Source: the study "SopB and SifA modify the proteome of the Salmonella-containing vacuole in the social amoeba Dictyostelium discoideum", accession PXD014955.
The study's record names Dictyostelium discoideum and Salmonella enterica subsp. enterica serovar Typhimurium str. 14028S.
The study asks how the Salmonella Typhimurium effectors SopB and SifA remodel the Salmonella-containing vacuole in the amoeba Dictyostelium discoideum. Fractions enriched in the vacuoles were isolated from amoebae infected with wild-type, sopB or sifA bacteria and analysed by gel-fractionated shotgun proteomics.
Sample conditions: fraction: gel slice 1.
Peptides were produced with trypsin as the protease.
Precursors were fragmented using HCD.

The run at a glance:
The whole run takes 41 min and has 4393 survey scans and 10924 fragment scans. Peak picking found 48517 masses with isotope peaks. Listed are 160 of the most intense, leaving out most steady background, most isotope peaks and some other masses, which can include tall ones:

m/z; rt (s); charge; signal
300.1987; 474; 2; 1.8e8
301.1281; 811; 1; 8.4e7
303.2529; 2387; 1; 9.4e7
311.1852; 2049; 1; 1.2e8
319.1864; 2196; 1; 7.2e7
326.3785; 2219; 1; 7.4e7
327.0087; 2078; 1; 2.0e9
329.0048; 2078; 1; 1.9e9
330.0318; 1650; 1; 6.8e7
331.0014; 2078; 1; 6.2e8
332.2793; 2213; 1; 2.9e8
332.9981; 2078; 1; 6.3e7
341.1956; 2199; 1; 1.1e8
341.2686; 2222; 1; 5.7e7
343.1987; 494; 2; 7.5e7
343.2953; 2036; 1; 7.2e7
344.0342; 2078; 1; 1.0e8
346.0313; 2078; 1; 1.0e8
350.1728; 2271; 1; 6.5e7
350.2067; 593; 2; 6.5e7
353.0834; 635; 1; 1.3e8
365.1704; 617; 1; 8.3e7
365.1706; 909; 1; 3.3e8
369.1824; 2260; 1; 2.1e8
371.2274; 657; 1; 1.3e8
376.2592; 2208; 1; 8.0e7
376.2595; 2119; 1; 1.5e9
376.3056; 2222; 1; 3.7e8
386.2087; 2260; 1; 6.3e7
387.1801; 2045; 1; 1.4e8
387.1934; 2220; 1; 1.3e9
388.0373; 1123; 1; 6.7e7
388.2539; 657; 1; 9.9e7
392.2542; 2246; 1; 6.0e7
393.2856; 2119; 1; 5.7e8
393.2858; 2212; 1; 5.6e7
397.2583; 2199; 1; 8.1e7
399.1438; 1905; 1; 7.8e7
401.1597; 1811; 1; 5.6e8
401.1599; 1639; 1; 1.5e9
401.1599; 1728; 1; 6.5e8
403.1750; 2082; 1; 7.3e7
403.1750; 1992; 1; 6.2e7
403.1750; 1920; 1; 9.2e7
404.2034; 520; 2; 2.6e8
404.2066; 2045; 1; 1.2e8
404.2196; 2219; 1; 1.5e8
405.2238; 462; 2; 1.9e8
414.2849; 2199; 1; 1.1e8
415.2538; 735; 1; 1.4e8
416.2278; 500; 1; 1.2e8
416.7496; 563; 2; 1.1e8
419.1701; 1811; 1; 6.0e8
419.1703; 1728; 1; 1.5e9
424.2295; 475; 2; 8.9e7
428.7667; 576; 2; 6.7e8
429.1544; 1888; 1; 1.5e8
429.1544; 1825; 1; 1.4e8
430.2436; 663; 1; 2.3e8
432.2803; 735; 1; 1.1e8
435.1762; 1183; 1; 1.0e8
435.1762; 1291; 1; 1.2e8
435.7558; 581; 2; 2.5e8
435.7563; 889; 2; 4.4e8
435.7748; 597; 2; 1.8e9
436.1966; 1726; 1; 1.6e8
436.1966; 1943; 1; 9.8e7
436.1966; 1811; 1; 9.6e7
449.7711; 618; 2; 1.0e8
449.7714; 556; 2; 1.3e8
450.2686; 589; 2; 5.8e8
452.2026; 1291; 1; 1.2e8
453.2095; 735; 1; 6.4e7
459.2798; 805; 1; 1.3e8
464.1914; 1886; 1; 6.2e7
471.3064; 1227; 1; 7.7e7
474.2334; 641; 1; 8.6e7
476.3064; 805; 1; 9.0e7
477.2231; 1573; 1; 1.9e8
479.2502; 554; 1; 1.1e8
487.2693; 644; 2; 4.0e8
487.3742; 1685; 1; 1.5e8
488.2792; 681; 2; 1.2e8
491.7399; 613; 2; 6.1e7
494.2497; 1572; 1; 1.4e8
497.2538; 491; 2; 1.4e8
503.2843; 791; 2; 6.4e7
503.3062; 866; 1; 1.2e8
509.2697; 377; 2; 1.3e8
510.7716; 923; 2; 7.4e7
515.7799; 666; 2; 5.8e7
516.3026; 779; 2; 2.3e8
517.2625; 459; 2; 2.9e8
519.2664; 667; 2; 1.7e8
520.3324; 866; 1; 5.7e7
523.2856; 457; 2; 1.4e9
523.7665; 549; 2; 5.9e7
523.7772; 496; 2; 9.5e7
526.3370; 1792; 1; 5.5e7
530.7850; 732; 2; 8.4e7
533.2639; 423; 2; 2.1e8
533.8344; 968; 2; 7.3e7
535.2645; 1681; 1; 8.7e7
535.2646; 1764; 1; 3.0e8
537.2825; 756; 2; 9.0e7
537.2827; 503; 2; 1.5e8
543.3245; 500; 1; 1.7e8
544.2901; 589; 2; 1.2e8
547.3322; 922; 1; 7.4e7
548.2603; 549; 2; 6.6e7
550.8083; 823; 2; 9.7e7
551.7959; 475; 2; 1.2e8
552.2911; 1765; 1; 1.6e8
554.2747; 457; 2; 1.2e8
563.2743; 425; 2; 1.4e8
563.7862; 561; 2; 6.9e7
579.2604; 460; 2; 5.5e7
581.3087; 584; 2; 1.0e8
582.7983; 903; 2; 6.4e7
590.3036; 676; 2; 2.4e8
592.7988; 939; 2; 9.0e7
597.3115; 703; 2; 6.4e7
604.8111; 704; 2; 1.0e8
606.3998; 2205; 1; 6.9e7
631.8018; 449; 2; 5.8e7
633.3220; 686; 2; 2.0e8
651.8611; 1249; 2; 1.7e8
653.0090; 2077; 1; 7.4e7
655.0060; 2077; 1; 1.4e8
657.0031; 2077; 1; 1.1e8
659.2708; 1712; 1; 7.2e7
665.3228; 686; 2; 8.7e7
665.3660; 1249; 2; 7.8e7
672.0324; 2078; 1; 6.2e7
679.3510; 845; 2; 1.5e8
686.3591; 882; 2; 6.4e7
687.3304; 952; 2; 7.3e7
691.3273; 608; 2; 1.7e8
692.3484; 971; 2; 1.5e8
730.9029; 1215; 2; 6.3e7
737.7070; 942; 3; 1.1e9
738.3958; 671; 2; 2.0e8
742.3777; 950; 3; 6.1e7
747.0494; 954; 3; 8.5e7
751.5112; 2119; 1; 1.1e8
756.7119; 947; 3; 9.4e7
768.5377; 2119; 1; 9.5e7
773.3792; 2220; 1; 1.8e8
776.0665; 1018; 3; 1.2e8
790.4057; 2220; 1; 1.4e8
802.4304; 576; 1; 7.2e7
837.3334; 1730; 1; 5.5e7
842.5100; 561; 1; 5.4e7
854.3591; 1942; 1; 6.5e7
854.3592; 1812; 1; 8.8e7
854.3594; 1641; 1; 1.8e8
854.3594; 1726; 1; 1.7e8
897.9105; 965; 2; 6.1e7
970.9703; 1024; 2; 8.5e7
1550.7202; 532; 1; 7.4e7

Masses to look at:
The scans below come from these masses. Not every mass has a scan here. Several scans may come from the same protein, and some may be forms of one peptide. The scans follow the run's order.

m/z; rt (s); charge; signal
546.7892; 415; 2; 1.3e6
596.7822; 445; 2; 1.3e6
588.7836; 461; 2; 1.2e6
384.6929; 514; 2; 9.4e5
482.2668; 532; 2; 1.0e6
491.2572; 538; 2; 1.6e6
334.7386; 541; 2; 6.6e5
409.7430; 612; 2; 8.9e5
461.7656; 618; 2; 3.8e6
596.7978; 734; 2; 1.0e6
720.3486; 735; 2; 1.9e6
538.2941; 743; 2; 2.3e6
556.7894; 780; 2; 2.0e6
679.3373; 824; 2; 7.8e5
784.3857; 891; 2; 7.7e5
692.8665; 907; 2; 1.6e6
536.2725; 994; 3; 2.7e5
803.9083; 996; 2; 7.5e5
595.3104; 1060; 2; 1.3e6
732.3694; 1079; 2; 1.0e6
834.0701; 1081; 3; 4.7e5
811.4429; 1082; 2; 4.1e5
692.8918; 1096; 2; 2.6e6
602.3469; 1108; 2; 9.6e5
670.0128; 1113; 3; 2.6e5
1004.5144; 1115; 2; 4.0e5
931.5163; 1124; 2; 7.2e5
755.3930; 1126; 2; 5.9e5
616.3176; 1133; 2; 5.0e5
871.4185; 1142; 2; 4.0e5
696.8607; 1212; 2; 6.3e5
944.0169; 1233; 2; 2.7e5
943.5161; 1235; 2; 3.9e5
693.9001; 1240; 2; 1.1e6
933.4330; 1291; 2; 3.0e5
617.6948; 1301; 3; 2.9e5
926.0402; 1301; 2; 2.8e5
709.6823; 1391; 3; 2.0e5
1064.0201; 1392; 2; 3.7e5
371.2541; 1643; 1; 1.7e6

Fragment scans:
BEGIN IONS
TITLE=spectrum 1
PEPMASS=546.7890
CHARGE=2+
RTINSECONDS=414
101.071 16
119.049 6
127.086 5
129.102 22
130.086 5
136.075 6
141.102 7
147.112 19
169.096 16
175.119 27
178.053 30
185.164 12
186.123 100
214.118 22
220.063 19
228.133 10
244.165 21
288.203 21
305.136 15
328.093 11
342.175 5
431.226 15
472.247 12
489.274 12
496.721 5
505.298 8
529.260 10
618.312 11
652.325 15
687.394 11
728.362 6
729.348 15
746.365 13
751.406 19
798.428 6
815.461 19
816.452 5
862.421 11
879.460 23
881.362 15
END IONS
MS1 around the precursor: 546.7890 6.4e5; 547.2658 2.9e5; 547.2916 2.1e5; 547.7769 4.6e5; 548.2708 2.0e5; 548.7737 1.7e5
Ranked matches:
1. NVQVM(+15.99)SASIK 99%
Labelled peaks: 101.07 Q immonium | 129.10 y1-H2O | 130.09 y1-NH3 | 147.11 y1 | 186.12 a2 | 214.12 b2 | 228.13 internal-VQ | 342.18 b3 | 431.23 y8-H2O^2+ | 505.30 y5 | 652.33 y6 | 751.41 y7 | 815.46 y8-CH4SO | 862.42 y8-NH3 | 879.46 y8

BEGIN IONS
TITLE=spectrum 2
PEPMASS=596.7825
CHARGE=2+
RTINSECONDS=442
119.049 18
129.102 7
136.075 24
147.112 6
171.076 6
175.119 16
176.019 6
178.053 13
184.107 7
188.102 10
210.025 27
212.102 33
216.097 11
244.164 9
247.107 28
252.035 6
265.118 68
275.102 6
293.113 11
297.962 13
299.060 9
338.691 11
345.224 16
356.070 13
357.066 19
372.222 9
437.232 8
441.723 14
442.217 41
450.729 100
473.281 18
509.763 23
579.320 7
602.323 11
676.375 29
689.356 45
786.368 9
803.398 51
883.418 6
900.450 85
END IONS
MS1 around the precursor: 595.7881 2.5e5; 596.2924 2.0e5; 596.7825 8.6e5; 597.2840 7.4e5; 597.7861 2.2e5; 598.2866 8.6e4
Ranked matches:
1. EYPNSEQGLR 99%
Labelled peaks: 136.08 Y immonium | 175.12 y1 | 184.11 internal-PN-CO | 212.10 internal-PN | 265.12 a2 | 275.10 b2-H2O | 293.11 b2 | 345.22 y3 | 441.72 y8-H2O^2+ | 442.22 y8-NH3^2+ | 450.73 y8^2+ | 473.28 y4 | 602.32 y5 | 689.36 y6 | 786.37 y7-NH3 | 803.40 y7 | 883.42 y8-NH3 | 900.45 y8

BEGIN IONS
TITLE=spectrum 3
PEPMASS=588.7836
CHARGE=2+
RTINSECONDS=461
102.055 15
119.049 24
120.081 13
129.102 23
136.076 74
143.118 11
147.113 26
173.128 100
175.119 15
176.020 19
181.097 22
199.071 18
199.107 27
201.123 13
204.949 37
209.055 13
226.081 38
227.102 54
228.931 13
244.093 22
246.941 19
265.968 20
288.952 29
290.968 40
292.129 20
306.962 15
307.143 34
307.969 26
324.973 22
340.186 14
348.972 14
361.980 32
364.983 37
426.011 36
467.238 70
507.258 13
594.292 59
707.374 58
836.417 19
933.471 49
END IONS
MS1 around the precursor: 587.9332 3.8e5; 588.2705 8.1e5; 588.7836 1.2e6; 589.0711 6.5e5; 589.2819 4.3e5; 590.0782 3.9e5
Ranked matches:
1. ENPEISTVC(+57.02)K 99%
Labelled peaks: 102.06 a1 | 129.10 y1-H2O | 147.11 y1 | 226.08 b2-H2O | 244.09 b2 | 307.14 y2 | 340.19 internal-PEI | 467.24 y8^2+ | 507.26 y4 | 594.29 y5 | 707.37 y6 | 836.42 y7 | 933.47 y8

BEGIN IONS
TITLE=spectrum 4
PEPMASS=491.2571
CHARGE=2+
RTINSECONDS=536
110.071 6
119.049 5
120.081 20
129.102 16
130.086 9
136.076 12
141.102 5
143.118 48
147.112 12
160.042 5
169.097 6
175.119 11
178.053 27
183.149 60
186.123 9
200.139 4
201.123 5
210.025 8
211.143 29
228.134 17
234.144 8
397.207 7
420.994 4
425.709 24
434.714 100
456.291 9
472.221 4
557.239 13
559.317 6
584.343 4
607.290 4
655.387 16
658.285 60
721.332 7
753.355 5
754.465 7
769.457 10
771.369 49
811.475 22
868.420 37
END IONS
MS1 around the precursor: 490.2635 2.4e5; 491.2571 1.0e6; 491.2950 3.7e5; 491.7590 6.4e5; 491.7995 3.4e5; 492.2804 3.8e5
Ranked matches:
1. IPLTC(+57.02)YSK 99%
Labelled peaks: 129.10 y1-H2O | 130.09 y1-NH3 | 136.08 Y immonium | 147.11 y1 | 183.15 a2 | 211.14 b2 | 234.14 y2 | 397.21 y3 | 425.71 y7-H2O^2+ | 434.71 y7^2+ | 472.22 internal-PLTC(+57.02) | 557.24 y4 | 658.29 y5 | 753.36 y6-H2O | 771.37 y6 | 868.42 y7

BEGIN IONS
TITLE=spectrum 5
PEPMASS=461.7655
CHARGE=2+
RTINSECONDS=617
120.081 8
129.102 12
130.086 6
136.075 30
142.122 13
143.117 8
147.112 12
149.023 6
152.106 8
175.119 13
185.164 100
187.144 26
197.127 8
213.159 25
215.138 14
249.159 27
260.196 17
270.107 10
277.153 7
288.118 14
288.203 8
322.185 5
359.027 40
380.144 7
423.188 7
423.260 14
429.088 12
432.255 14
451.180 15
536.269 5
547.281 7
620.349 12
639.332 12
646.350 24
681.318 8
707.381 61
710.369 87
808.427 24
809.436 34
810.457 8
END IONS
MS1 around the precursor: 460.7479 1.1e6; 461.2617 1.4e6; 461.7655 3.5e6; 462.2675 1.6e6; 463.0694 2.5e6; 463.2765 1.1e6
Ranked matches:
1. IVASEYLK 99%
Labelled peaks: 129.10 y1-H2O | 130.09 y1-NH3 | 136.08 Y immonium | 147.11 y1 | 185.16 a2 | 213.16 b2 | 249.16 internal-YL-CO | 260.20 y2 | 270.11 internal-ASE-H2O | 277.15 internal-YL | 288.12 internal-ASE | 380.14 internal-SEY | 423.26 y3 | 451.18 internal-ASEY | 639.33 y5 | 710.37 y6 | 809.44 y7

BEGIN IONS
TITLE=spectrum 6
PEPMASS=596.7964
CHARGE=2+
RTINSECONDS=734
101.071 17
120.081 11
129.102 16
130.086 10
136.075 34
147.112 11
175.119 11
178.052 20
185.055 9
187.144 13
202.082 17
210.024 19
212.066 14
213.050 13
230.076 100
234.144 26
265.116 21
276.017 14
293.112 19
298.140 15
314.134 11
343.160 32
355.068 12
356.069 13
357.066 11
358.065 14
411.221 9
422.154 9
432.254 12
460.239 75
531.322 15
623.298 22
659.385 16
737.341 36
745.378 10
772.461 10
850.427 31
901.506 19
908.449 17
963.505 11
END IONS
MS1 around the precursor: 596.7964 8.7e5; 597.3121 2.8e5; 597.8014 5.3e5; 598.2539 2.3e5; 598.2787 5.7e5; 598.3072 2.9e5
Ranked matches:
1. DNLLNYPESK 99%
Labelled peaks: 129.10 y1-H2O | 130.09 y1-NH3 | 136.08 Y immonium | 147.11 y1 | 202.08 a2 | 212.07 b2-H2O | 213.05 b2-NH3 | 230.08 b2 | 234.14 y2 | 314.13 internal-PES | 343.16 b3 | 460.24 y4 | 623.30 y5 | 737.34 y6 | 850.43 y7 | 963.51 y8
Another precursor seems to contribute: YEELQVTVGR (2+), giving 175.12 y1 | 293.11 b2 | 422.15 b3 | 432.25 y4 | 531.32 y5 | 659.39 y6 | 772.46 y7 | 901.51 y8

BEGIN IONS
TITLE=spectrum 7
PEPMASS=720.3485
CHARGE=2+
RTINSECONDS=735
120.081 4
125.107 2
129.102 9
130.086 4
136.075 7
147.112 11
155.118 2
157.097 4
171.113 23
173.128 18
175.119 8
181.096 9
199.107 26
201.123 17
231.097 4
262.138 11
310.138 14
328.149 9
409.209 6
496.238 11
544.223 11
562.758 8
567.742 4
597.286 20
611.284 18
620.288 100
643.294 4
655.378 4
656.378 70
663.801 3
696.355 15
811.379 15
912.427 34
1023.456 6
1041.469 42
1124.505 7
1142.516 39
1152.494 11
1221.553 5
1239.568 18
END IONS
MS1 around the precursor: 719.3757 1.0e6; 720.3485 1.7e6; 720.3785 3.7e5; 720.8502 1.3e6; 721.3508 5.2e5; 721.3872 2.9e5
Ranked matches:
1. LSPTETDVTSFDK 99%
Labelled peaks: 120.08 F immonium | 129.10 y1-H2O | 130.09 y1-NH3 | 147.11 y1 | 171.11 internal-PT-CO | 173.13 a2 | 181.10 internal-PT-H2O | 199.11 internal-PT | 201.12 b2 | 231.10 internal-TE | 262.14 y2 | 310.14 internal-PTE-H2O | 328.15 internal-PTE | 409.21 y3 | 496.24 y4 | 544.22 internal-PTETD | 562.76 y10-H2O^2+ | 597.29 y5 | 611.28 y11-H2O^2+ | 620.29 y11^2+ | 643.29 internal-PTETDV | 663.80 y12^2+ | 696.36 y6 | 811.38 y7 | 912.43 y8 | 1023.46 y9-H2O | 1041.47 y9 | 1124.51 y10-H2O | 1142.52 y10 | 1221.55 y11-H2O | 1239.57 y11

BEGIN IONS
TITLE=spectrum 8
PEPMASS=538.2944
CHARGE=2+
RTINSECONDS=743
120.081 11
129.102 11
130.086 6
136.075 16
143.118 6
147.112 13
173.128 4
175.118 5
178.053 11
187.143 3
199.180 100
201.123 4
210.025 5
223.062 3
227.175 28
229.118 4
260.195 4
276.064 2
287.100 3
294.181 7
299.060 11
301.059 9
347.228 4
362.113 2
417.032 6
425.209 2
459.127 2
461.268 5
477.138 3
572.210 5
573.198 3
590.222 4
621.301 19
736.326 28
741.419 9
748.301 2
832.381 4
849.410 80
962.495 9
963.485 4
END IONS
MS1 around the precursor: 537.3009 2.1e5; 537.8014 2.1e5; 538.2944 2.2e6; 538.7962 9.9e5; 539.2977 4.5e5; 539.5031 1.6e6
Ranked matches:
1. LILDC(+57.02)NSLK 99%
Labelled peaks: 129.10 y1-H2O | 130.09 y1-NH3 | 147.11 y1 | 173.13 internal-SL-CO | 199.18 a2 | 201.12 internal-SL | 227.18 b2 | 229.12 internal-LD | 260.20 y2 | 276.06 internal-DC(+57.02) | 347.23 y3 | 362.11 internal-C(+57.02)NS | 425.21 y7^2+ | 461.27 y4 | 477.14 internal-DC(+57.02)NS | 621.30 y5 | 736.33 y6 | 832.38 y7-NH3 | 849.41 y7 | 962.50 y8

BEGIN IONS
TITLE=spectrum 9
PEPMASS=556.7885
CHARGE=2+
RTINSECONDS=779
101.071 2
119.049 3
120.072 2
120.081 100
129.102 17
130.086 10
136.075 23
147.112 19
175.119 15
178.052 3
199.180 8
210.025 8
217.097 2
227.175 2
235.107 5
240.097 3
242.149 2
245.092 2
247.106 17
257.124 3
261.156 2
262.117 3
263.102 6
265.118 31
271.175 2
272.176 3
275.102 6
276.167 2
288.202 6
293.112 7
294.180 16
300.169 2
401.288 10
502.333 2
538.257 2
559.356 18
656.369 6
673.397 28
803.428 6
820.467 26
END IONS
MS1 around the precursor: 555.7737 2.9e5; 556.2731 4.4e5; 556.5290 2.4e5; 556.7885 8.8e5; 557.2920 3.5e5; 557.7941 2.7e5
Ranked matches:
1. EYFNGTIIR 99%
Labelled peaks: 120.08 F immonium | 136.08 Y immonium | 175.12 y1 | 199.18 internal-II-CO | 227.18 internal-II | 262.12 internal-FN | 265.12 a2 | 271.18 y2-NH3 | 275.10 b2-H2O | 288.20 y2 | 293.11 b2 | 401.29 y3 | 502.33 y4 | 559.36 y5 | 656.37 y6-NH3 | 673.40 y6 | 820.47 y7

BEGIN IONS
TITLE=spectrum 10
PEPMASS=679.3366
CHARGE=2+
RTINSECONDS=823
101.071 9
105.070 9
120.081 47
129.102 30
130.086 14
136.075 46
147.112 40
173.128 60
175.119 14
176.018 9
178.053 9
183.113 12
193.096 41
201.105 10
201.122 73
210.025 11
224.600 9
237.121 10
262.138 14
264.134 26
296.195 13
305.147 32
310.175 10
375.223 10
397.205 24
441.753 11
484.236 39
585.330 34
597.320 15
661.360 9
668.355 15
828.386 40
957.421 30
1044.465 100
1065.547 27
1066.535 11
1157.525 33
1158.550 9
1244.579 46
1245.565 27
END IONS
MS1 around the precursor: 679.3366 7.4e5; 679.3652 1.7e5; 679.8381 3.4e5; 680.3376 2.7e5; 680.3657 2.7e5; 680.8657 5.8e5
Ranked matches:
1. ISLSEC(+57.02)ALSSYK 99%
Labelled peaks: 129.10 y1-H2O | 130.09 y1-NH3 | 136.08 Y immonium | 147.11 y1 | 173.13 a2 | 183.11 b2-H2O | 201.12 b2 | 296.20 b3-H2O | 310.18 y2 | 397.21 y3 | 484.24 y4 | 597.32 y5 | 668.36 y6 | 828.39 y7 | 957.42 y8 | 1044.47 y9 | 1157.53 y10 | 1244.58 y11

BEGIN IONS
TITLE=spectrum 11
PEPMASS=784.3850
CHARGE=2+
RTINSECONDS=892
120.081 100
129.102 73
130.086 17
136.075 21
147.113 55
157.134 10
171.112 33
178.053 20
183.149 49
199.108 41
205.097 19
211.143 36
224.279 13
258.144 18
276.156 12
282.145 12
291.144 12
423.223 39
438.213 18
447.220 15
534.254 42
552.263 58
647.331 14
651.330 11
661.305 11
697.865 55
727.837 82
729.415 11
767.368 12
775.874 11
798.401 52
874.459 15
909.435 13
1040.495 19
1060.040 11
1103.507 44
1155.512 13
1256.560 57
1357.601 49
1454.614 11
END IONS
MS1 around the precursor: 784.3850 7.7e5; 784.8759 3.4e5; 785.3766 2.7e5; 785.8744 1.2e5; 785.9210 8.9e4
Ranked matches:
1. LPTTDNQFVEFEK 99%
Labelled peaks: 120.08 F immonium | 129.10 y1-H2O | 130.09 y1-NH3 | 147.11 y1 | 171.11 internal-PT-CO | 183.15 a2 | 199.11 internal-PT | 211.14 b2 | 258.14 y2-H2O | 276.16 y2 | 423.22 y3 | 534.25 y4-H2O | 552.26 y4 | 651.33 y5 | 727.84 y12^2+ | 775.87 precursor-NH3^2+ | 798.40 y6 | 909.44 y7-NH3 | 1040.50 y8 | 1155.51 y9 | 1256.56 y10 | 1357.60 y11

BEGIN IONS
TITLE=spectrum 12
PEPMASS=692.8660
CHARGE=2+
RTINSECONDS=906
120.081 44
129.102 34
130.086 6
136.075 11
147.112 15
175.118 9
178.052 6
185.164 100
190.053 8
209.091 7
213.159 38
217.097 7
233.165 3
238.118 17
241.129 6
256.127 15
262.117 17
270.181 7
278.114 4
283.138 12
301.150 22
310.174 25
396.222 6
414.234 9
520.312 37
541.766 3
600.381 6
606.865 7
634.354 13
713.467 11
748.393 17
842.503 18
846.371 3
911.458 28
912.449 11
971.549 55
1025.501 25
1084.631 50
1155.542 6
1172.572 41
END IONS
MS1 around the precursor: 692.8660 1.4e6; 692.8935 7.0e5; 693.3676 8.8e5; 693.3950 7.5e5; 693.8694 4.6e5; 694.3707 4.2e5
Ranked matches:
1. VIFNYNNPIYK 99%
Labelled peaks: 120.08 F immonium | 129.10 y1-H2O | 130.09 y1-NH3 | 136.08 Y immonium | 147.11 y1 | 185.16 a2 | 213.16 b2 | 262.12 internal-FN | 278.11 internal-NY | 310.17 y2 | 520.31 y4 | 634.35 y5 | 748.39 y6 | 911.46 y7 | 1025.50 y8 | 1155.54 y9-NH3 | 1172.57 y9

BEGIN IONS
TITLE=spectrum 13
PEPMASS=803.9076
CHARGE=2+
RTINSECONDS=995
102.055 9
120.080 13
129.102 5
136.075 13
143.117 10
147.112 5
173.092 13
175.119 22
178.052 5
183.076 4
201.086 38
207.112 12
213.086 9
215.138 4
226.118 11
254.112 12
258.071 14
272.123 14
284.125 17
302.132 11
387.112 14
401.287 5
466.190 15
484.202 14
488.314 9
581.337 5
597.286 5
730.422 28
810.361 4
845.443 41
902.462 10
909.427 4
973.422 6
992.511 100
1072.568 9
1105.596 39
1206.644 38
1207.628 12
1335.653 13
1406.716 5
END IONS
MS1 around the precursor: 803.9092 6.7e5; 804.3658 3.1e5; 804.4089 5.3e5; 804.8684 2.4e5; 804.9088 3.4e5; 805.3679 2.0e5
Ranked matches:
1. EAAETLFDNQSLIR 99%
Labelled peaks: 102.06 a1 | 120.08 F immonium | 173.09 a2 | 175.12 y1 | 183.08 b2-H2O | 201.09 b2 | 215.14 internal-TL | 254.11 b3-H2O | 272.12 b3 | 284.13 internal-AET-H2O | 302.13 internal-AET | 401.29 y3 | 484.20 b5-H2O | 488.31 y4 | 597.29 b6-H2O | 730.42 y6 | 845.44 y7 | 973.42 b9-H2O | 992.51 y8 | 1105.60 y9 | 1206.64 y10 | 1406.72 y12

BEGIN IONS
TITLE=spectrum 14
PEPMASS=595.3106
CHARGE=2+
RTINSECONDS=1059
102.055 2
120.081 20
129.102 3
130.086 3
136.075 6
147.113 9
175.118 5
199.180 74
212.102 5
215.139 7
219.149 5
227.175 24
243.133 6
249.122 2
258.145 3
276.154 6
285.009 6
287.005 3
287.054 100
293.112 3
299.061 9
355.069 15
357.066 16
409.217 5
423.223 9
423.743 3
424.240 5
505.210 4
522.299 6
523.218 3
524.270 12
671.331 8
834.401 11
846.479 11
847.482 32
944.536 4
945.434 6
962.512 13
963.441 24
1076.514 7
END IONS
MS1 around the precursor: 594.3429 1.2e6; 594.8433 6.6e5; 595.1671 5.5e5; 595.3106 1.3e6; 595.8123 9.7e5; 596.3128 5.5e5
Ranked matches:
1. LLEYFTFEK 99%
Labelled peaks: 102.06 E immonium | 120.08 F immonium | 129.10 y1-H2O | 130.09 y1-NH3 | 136.08 Y immonium | 147.11 y1 | 199.18 a2 | 215.14 internal-LE-CO | 227.18 b2 | 243.13 internal-LE | 249.12 internal-FT | 258.15 y2-H2O | 276.15 y2 | 293.11 internal-EY | 423.22 y3 | 524.27 y4 | 671.33 y5 | 834.40 y6 | 945.43 y7-H2O | 963.44 y7

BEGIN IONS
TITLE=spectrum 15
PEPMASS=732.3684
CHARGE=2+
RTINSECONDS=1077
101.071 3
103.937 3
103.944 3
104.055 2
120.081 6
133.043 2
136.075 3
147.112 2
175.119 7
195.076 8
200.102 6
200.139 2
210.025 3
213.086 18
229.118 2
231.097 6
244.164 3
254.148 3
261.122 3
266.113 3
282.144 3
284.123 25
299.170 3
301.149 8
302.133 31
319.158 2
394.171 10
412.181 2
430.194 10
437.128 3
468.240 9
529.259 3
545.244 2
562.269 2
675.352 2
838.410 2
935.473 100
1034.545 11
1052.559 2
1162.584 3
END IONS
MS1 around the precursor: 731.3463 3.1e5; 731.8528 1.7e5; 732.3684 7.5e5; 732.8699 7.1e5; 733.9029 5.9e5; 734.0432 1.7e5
Ranked matches:
1. (+42.01)-STAQVPYLNC(+57.02)IR 99%
Labelled peaks: 101.07 Q immonium | 133.04 C(cam) immonium | 136.08 Y immonium | 175.12 y1 | 200.10 internal-AQ | 213.09 b2-H2O | 231.10 b2 | 261.12 internal-PY | 284.12 b3-H2O | 299.17 internal-AQV | 301.15 internal-TAQ | 302.13 b3 | 412.18 b4-H2O | 430.19 b4 | 468.24 y7^2+ | 529.26 b5 | 545.24 y4-NH3 | 562.27 y4 | 675.35 y5 | 838.41 y6 | 935.47 y7 | 1034.55 y8 | 1162.58 y9

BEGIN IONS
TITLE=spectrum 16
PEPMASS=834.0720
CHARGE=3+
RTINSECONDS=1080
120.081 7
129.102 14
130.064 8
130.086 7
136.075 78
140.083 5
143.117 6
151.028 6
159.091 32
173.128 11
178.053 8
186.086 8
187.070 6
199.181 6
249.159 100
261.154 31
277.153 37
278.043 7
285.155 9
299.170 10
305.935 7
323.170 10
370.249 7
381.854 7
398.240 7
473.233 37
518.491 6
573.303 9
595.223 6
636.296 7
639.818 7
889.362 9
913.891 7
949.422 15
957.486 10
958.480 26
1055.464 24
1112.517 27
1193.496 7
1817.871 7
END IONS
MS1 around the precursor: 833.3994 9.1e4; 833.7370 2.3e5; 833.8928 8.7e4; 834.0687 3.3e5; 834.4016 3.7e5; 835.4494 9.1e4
Ranked matches:
1. YIIGQVIEEDFKDPSEYPDNK via the M+1 peak 90%
Labelled peaks: 120.08 F immonium | 129.10 y1-H2O | 130.09 y1-NH3 | 136.08 Y immonium | 186.09 internal-GQ | 249.16 a2 | 261.15 y2 | 277.15 b2 | 285.16 internal-GQV | 299.17 internal-IGQ | 398.24 internal-IGQV | 473.23 y4 | 636.30 y5 | 949.42 y8

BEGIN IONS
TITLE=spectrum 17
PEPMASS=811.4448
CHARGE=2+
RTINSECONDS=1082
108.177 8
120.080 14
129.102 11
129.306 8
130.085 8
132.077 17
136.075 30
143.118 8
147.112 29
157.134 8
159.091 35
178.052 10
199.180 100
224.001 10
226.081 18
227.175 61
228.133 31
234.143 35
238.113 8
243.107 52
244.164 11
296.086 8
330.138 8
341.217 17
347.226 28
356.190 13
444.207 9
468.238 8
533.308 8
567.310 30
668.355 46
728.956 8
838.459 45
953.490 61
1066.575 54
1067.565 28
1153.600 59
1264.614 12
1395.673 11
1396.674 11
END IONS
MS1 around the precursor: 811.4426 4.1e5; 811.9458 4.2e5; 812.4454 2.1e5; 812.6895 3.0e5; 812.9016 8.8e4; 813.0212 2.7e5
Ranked matches:
1. ILNQSLDGLTGYLSK 99%
Labelled peaks: 129.10 y1-H2O | 130.09 y1-NH3 | 136.08 Y immonium | 147.11 y1 | 199.18 a2 | 227.18 b2 | 228.13 internal-LN | 234.14 y2 | 243.11 internal-NQ | 330.14 internal-NQS | 341.22 b3 | 347.23 y3 | 356.19 internal-LNQ | 444.21 internal-QSLD | 468.24 y9-H2O^2+ | 567.31 y5 | 668.36 y6 | 838.46 y8 | 953.49 y9 | 1066.58 y10 | 1153.60 y11 | 1264.61 y12-NH3

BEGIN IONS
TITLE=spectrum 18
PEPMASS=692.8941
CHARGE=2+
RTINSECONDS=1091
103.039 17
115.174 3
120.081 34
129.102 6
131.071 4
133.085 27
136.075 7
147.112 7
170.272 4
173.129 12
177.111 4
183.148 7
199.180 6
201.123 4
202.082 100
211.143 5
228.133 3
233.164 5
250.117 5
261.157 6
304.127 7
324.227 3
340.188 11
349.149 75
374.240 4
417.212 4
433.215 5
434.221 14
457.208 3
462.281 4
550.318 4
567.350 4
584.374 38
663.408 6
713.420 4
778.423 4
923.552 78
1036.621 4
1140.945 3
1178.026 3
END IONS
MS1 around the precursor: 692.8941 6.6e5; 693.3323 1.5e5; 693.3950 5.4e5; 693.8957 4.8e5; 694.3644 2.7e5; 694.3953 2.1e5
Ranked matches:
1. SNFLPIEPILNK 99%
Labelled peaks: 120.08 F immonium | 129.10 y1-H2O | 147.11 y1 | 183.15 internal-LP-CO | 202.08 b2 | 211.14 internal-LP | 228.13 internal-LN | 261.16 y2 | 324.23 internal-LPI | 340.19 internal-PIE | 349.15 b3 | 374.24 y3 | 462.28 y8^2+ | 550.32 internal-PIEPI | 567.35 y5-NH3 | 584.37 y5 | 663.41 internal-PIEPIL | 713.42 y6 | 923.55 y8

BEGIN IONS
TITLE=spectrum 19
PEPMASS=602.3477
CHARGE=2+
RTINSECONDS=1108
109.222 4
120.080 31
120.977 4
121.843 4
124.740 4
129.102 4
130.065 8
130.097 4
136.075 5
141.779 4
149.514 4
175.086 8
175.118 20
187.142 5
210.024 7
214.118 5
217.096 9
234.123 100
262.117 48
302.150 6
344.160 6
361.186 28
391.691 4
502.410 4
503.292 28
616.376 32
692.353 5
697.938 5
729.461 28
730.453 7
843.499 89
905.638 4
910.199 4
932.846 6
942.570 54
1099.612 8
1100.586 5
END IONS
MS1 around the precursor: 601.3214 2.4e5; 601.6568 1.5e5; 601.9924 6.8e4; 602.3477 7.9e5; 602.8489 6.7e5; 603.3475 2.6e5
Ranked matches:
1. NFVNLLTNIR 99%
Labelled peaks: 120.08 F immonium | 175.12 y1 | 214.12 internal-VN | 234.12 a2 | 262.12 b2 | 344.16 b3-NH3 | 361.19 b3 | 503.29 y4 | 616.38 y5 | 729.46 y6 | 843.50 y7 | 942.57 y8

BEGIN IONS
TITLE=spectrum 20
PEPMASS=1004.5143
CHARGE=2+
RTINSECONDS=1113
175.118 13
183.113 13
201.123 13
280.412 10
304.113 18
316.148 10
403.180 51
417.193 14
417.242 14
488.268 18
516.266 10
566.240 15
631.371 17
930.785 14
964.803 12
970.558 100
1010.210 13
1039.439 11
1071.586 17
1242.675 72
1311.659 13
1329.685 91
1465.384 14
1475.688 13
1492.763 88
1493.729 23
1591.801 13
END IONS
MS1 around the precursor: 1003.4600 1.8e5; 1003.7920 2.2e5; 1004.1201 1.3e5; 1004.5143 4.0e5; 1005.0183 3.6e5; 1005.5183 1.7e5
Ranked matches:
1. ISSEVYSGNTPLETLIER 99%
Labelled peaks: 175.12 y1 | 183.11 b2-H2O | 201.12 b2 | 304.11 internal-SSE | 316.15 internal-SEV | 403.18 internal-SSEV | 417.19 b4 | 417.24 y3 | 488.27 a5 | 516.27 b5 | 631.37 y5 | 970.56 y8 | 1071.59 y9 | 1242.68 y11 | 1329.69 y12 | 1492.76 y13 | 1591.80 b15

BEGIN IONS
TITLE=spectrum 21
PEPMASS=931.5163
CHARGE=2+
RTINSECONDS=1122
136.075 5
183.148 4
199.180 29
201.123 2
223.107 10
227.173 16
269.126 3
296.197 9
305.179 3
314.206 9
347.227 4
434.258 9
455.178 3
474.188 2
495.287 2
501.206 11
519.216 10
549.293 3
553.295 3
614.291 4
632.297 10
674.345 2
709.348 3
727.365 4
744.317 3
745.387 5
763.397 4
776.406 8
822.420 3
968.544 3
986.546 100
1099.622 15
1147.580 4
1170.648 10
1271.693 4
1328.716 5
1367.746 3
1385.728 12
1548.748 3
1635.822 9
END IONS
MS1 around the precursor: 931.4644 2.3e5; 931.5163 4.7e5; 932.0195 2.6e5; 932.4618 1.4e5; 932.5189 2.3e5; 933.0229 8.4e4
Ranked matches:
1. LISYGGTAIPINLDSSIK 99%
Labelled peaks: 136.08 Y immonium | 199.18 a2 | 201.12 internal-IS | 227.17 b2 | 296.20 b3-H2O | 314.21 b3 | 347.23 y3 | 434.26 y4 | 549.29 y5 | 553.30 internal-PINLD | 674.35 b7-H2O | 745.39 b8-H2O | 763.40 b8 | 776.41 y7 | 968.54 y9-H2O | 986.55 y9 | 1099.62 y10 | 1170.65 y11 | 1271.69 y12 | 1328.72 y13 | 1367.75 y14-H2O | 1385.73 y14 | 1635.82 y16

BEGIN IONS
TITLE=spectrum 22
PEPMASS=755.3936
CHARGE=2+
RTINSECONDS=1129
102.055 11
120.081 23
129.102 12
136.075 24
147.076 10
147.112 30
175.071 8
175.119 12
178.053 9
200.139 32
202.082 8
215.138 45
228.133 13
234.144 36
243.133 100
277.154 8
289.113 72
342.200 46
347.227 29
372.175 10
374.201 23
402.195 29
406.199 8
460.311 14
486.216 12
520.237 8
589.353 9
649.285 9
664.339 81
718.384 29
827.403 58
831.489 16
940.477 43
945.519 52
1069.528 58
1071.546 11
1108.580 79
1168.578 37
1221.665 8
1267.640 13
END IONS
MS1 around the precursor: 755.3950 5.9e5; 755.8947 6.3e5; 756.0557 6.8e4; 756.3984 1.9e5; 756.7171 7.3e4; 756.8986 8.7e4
Ranked matches:
1. SSNLYNIEEILSK 99%
Labelled peaks: 102.06 E immonium | 129.10 y1-H2O | 136.08 Y immonium | 147.08 a2 | 147.11 y1 | 175.07 b2 | 234.14 y2 | 289.11 b3 | 347.23 y3 | 372.18 internal-IEE | 374.20 a4 | 402.20 b4 | 460.31 y4 | 486.22 internal-NIEE | 520.24 internal-YNIE | 589.35 y5 | 945.52 y8 | 1108.58 y9 | 1221.67 y10

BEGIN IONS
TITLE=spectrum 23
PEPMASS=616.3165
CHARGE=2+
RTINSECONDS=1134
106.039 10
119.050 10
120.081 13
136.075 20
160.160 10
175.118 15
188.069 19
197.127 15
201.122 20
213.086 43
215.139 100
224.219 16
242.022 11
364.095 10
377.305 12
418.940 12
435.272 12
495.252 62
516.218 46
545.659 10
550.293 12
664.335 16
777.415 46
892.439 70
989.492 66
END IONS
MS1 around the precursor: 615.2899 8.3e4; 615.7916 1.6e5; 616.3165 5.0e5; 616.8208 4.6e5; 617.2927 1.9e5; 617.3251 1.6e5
Ranked matches:
1. EIPDLNDFIR 99%
Labelled peaks: 120.08 F immonium | 175.12 y1 | 213.09 internal-PD | 215.14 a2 | 435.27 y3 | 495.25 y8^2+ | 550.29 y4 | 664.34 y5 | 777.42 y6 | 892.44 y7 | 989.49 y8

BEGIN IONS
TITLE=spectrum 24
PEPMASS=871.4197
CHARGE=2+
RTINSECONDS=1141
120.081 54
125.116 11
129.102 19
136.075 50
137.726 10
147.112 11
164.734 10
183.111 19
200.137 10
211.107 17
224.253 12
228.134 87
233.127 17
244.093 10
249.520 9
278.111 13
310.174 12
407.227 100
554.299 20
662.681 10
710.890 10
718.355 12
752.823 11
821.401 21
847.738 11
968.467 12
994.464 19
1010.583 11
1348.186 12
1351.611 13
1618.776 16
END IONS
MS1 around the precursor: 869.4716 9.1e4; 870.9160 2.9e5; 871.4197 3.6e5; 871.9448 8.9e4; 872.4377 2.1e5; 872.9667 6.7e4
Ranked matches:
1. LNYGGELYNYFPYK via the M+1 peak 90%
Labelled peaks: 120.08 F immonium | 129.10 y1-H2O | 136.08 Y immonium | 147.11 y1 | 200.14 a2 | 211.11 b2-NH3 | 228.13 b2 | 244.09 internal-GGE | 278.11 internal-NY | 310.17 y2 | 407.23 y3 | 554.30 y4 | 994.46 y7

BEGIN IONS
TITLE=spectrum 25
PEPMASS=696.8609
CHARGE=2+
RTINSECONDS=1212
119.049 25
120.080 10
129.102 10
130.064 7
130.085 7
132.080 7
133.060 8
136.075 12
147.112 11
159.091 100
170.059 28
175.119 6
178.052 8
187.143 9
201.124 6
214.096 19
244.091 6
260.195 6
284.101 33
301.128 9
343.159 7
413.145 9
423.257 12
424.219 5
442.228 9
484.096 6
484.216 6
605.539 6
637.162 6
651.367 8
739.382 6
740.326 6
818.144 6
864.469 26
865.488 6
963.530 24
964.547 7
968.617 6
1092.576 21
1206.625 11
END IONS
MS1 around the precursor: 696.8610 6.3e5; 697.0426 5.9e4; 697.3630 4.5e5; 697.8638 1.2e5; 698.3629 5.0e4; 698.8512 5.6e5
Ranked matches:
1. WNEVNVLDYLK 99%
Labelled peaks: 129.10 y1-H2O | 130.09 y1-NH3 | 136.08 Y immonium | 147.11 y1 | 159.09 W immonium | 244.09 internal-NE | 260.20 y2 | 284.10 b2-NH3 | 301.13 b2 | 343.16 internal-NEV | 413.15 b3-NH3 | 423.26 y3 | 442.23 internal-EVNV | 651.37 y5 | 864.47 y7 | 963.53 y8 | 1092.58 y9 | 1206.63 y10

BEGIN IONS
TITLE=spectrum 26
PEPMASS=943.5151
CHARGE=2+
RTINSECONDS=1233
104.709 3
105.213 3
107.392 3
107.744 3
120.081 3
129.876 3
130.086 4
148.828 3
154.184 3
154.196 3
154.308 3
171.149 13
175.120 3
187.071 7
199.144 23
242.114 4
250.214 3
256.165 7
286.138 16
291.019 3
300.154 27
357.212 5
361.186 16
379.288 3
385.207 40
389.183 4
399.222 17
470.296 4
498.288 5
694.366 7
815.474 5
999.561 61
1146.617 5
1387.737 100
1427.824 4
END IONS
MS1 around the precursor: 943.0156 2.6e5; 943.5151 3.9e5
Ranked matches:
1. VVGEIPSGFPSPSFPLVR via the M+1 peak 90%
Labelled peaks: 120.08 F immonium | 171.15 a2 | 175.12 y1 | 187.07 internal-GE | 199.14 b2 | 242.11 internal-PSG | 256.17 b3 | 286.14 internal-VGE | 300.15 internal-GEI | 357.21 a4 | 385.21 b4 | 389.18 internal-PSGF | 399.22 internal-VGEI | 470.30 a5 | 498.29 b5 | 694.37 y13^2+ | 815.47 y7 | 999.56 y9 | 1146.62 y10 | 1387.74 y13

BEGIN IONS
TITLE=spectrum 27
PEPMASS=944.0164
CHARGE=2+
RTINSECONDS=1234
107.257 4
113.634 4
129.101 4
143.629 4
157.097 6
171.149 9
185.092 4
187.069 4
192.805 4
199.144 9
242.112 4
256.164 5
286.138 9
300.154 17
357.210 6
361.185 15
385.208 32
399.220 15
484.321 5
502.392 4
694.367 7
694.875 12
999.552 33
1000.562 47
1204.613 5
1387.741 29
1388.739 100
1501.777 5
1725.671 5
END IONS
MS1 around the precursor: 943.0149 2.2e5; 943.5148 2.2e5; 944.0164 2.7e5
Ranked matches:
1. VVGEIPSGFPSPSFPLVR via the M+2 peak 90%
Labelled peaks: 171.15 a2 | 199.14 b2 | 242.11 internal-PSG | 256.16 b3 | 286.14 internal-VGE | 300.15 internal-GEI | 357.21 a4 | 385.21 b4 | 399.22 internal-VGEI | 484.32 y4 | 694.37 y13^2+ | 694.88 y13^2+ isotope | 999.55 y9 | 1000.56 y9 isotope | 1387.74 y13 | 1388.74 y13 isotope

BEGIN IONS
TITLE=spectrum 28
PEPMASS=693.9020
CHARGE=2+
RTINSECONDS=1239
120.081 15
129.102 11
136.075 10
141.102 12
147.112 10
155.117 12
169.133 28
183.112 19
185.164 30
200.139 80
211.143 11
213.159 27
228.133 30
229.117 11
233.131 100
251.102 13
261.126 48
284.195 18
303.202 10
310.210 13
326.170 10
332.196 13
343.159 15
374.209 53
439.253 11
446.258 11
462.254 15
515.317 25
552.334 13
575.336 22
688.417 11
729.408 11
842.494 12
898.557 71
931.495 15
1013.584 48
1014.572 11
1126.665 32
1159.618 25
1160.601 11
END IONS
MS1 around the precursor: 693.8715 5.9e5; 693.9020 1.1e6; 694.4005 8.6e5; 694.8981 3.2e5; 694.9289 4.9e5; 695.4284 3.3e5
Ranked matches:
1. M(+15.99)LLDPLILDSLK 50%
2. M(+15.99)LIDPLILDSLK 50%
The I/L forms fit the peaks equally well.
Labelled peaks (first sequence): 129.10 y1-H2O | 147.11 y1 | 211.14 internal-PL | 229.12 internal-LD | 233.13 a2 | 261.13 b2 | 310.21 b3-CH4SO | 326.17 internal-LDP | 374.21 b3 | 439.25 internal-LLDP | 462.25 y4 | 552.33 internal-PLILD | 575.34 y5 | 688.42 y6 | 898.56 y8 | 1013.58 y9 | 1126.67 y10
Another precursor seems to contribute: VIAFLLDVPTVAK (2+), giving 213.16 b2 | 284.20 b3 | 515.32 y5 | 729.41 y7 | 842.49 y8

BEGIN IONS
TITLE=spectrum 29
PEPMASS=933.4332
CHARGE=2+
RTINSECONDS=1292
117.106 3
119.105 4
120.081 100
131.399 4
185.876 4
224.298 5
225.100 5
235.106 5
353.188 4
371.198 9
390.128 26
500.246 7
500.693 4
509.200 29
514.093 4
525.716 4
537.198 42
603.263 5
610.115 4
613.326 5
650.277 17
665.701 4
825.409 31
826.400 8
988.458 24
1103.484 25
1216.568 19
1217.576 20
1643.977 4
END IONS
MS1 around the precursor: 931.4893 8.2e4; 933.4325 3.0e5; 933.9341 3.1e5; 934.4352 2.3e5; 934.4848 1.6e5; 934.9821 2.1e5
Ranked matches:
1. (-17.03)-QYDFILDYPDLEHSK 99%
Labelled peaks: 120.08 F immonium | 353.19 y3-H2O | 371.20 y3 | 390.13 b3 | 500.25 y4 | 509.20 a4 | 537.20 b4 | 613.33 y5 | 650.28 b5 | 825.41 y7 | 988.46 y8 | 1103.48 y9 | 1216.57 y10 | 1217.58 y10 isotope

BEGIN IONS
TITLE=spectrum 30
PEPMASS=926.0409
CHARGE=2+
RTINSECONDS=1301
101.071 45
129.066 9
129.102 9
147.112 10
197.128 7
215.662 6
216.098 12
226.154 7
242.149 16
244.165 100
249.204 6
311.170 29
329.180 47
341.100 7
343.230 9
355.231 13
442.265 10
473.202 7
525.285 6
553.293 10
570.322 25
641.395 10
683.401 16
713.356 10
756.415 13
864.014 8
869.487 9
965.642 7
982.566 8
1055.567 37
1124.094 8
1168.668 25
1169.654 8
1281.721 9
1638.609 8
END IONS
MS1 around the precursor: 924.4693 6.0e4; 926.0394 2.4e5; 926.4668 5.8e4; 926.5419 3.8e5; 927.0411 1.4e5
Ranked matches:
1. ISQIQLIWLDGQLVPK 99%
Labelled peaks: 101.07 Q immonium | 129.10 y1-H2O | 147.11 y1 | 197.13 internal-VP | 216.10 internal-SQ | 226.15 y2-H2O | 242.15 internal-QI | 244.17 y2 | 311.17 b3-H2O | 329.18 b3 | 343.23 y3 | 355.23 internal-IQL | 442.27 b4 | 553.29 b5-NH3 | 570.32 b5 | 641.40 y6 | 683.40 b6 | 756.42 y7 | 869.49 y15^2+ | 982.57 b8 | 1168.67 y10

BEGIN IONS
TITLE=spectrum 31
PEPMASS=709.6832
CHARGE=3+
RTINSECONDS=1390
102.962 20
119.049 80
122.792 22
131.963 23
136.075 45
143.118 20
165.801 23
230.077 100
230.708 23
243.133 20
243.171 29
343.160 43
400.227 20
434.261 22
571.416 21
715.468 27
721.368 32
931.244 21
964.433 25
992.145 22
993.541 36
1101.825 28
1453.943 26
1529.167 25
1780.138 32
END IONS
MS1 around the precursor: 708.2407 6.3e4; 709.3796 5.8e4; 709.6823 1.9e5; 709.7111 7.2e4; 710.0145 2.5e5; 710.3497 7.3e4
Ranked matches:
1. DNIIYSLTEVEEASESLSK 60%
2. other 40%
Labelled peaks: 136.08 Y immonium | 230.08 b2 | 343.16 b3 | 434.26 y4 | 721.37 y7

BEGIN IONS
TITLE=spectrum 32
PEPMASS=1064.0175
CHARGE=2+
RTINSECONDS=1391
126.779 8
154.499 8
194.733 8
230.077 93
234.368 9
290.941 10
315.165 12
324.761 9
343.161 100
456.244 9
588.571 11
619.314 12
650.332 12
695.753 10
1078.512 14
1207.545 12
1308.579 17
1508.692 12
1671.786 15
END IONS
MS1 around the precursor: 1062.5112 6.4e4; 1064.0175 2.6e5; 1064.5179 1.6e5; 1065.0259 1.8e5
Ranked matches:
1. DNIIYSLTEVEEASESLSK 90%
Labelled peaks: 230.08 b2 | 315.17 a3 | 343.16 b3 | 456.24 b4 | 619.31 b5 | 650.33 y6 | 1078.51 y10 | 1207.55 y11 | 1671.79 y15

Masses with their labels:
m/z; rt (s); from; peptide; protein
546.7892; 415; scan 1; NVQVM(+15.99)SASIK; Sacsin/Nov domain-containing protein (Q55EK6)
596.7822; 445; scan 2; EYPNSEQGLR; abcG1
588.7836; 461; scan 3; ENPEISTVC(+57.02)K; Sacsin/Nov domain-containing protein (Q55EK6)
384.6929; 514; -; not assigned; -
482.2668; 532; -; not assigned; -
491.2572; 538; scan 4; IPLTC(+57.02)YSK; Sacsin/Nov domain-containing protein (Q55EK6)
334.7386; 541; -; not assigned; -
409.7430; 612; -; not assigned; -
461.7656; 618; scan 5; IVASEYLK; arcD
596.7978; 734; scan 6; DNLLNYPESK; Sacsin/Nov domain-containing protein (Q55EK6)
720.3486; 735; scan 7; LSPTETDVTSFDK; Sacsin/Nov domain-containing protein (Q55EK6)
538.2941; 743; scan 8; LILDC(+57.02)NSLK; Sacsin/Nov domain-containing protein (Q55EK6)
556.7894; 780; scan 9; EYFNGTIIR; Sacsin/Nov domain-containing protein (Q55EK6)
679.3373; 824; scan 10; ISLSEC(+57.02)ALSSYK; Sacsin/Nov domain-containing protein (Q55EK6)
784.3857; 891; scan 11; LPTTDNQFVEFEK; a variant or close relative of Sacsin/Nov domain-containing protein (Q55EK6)
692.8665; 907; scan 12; VIFNYNNPIYK; Sacsin/Nov domain-containing protein (Q55EK6)
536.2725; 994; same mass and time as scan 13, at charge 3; EAAETLFDNQSLIR; Sacsin/Nov domain-containing protein (Q55EK6)
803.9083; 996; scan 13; EAAETLFDNQSLIR; Sacsin/Nov domain-containing protein (Q55EK6)
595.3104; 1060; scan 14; LLEYFTFEK; Sacsin/Nov domain-containing protein (Q55EK6)
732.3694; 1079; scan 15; (+42.01)-STAQVPYLNC(+57.02)IR; arcD
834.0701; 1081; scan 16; YIIGQVIEEDFKDPSEYPDNK via the M+1 peak; Sacsin/Nov domain-containing protein (Q55EK6)
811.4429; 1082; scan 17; ILNQSLDGLTGYLSK; a variant or close relative of Sacsin/Nov domain-containing protein (Q55EK6)
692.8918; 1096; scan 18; SNFLPIEPILNK; Sacsin/Nov domain-containing protein (Q55EK6)
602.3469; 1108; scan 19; NFVNLLTNIR; Sacsin/Nov domain-containing protein (Q55EK6)
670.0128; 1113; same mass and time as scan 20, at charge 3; ISSEVYSGNTPLETLIER; Sacsin/Nov domain-containing protein (Q55EK6)
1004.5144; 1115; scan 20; ISSEVYSGNTPLETLIER; Sacsin/Nov domain-containing protein (Q55EK6)
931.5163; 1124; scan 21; LISYGGTAIPINLDSSIK; Sacsin/Nov domain-containing protein (Q55EK6)
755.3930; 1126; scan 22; SSNLYNIEEILSK; Sacsin/Nov domain-containing protein (Q55EK6)
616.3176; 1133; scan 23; EIPDLNDFIR; a variant or close relative of Sacsin/Nov domain-containing protein (Q55EK6)
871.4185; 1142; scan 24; LNYGGELYNYFPYK via the M+1 peak; Sacsin/Nov domain-containing protein (Q55EK6)
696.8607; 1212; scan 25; WNEVNVLDYLK; Sacsin/Nov domain-containing protein (Q55EK6)
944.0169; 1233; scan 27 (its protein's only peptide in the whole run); VVGEIPSGFPSPSFPLVR via the M+2 peak; STAS domain-containing protein (Q551C0) (rests on one peptide)
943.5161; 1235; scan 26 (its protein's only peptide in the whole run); VVGEIPSGFPSPSFPLVR via the M+1 peak; STAS domain-containing protein (Q551C0) (rests on one peptide)
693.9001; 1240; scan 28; M(+15.99)LLDPLILDSLK (I or L uncertain); Sacsin/Nov domain-containing protein (Q55EK6)
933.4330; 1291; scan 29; (-17.03)-QYDFILDYPDLEHSK; Sacsin/Nov domain-containing protein (Q55EK6)
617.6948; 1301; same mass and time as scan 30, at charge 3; ISQIQLIWLDGQLVPK; Sacsin/Nov domain-containing protein (Q55EK6)
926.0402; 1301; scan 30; ISQIQLIWLDGQLVPK; Sacsin/Nov domain-containing protein (Q55EK6)
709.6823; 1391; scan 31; DNIIYSLTEVEEASESLSK (uncertain); Sacsin/Nov domain-containing protein (Q55EK6), if the peptide is right
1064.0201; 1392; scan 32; DNIIYSLTEVEEASESLSK; Sacsin/Nov domain-containing protein (Q55EK6)
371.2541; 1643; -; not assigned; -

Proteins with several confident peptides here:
- Scans 1, 3, 4, 6, 7, 8, 9, 10, 11, 12, 13, 14, 16, 17, 18, 19, 20, 21, 22, 23, 24, 25, 28, 29, 30 and 32: 26 peptides of Sacsin/Nov domain-containing protein (DDB_G0268848, Q55EK6) or of its close relatives. Scan 31 may belong here too.
- Scans 5 and 15: 2 peptides of Actin-related protein 2/3 complex subunit 4 (arcD, O96625). These scans cover residues 2-13 and 159-166 of its 169 residues.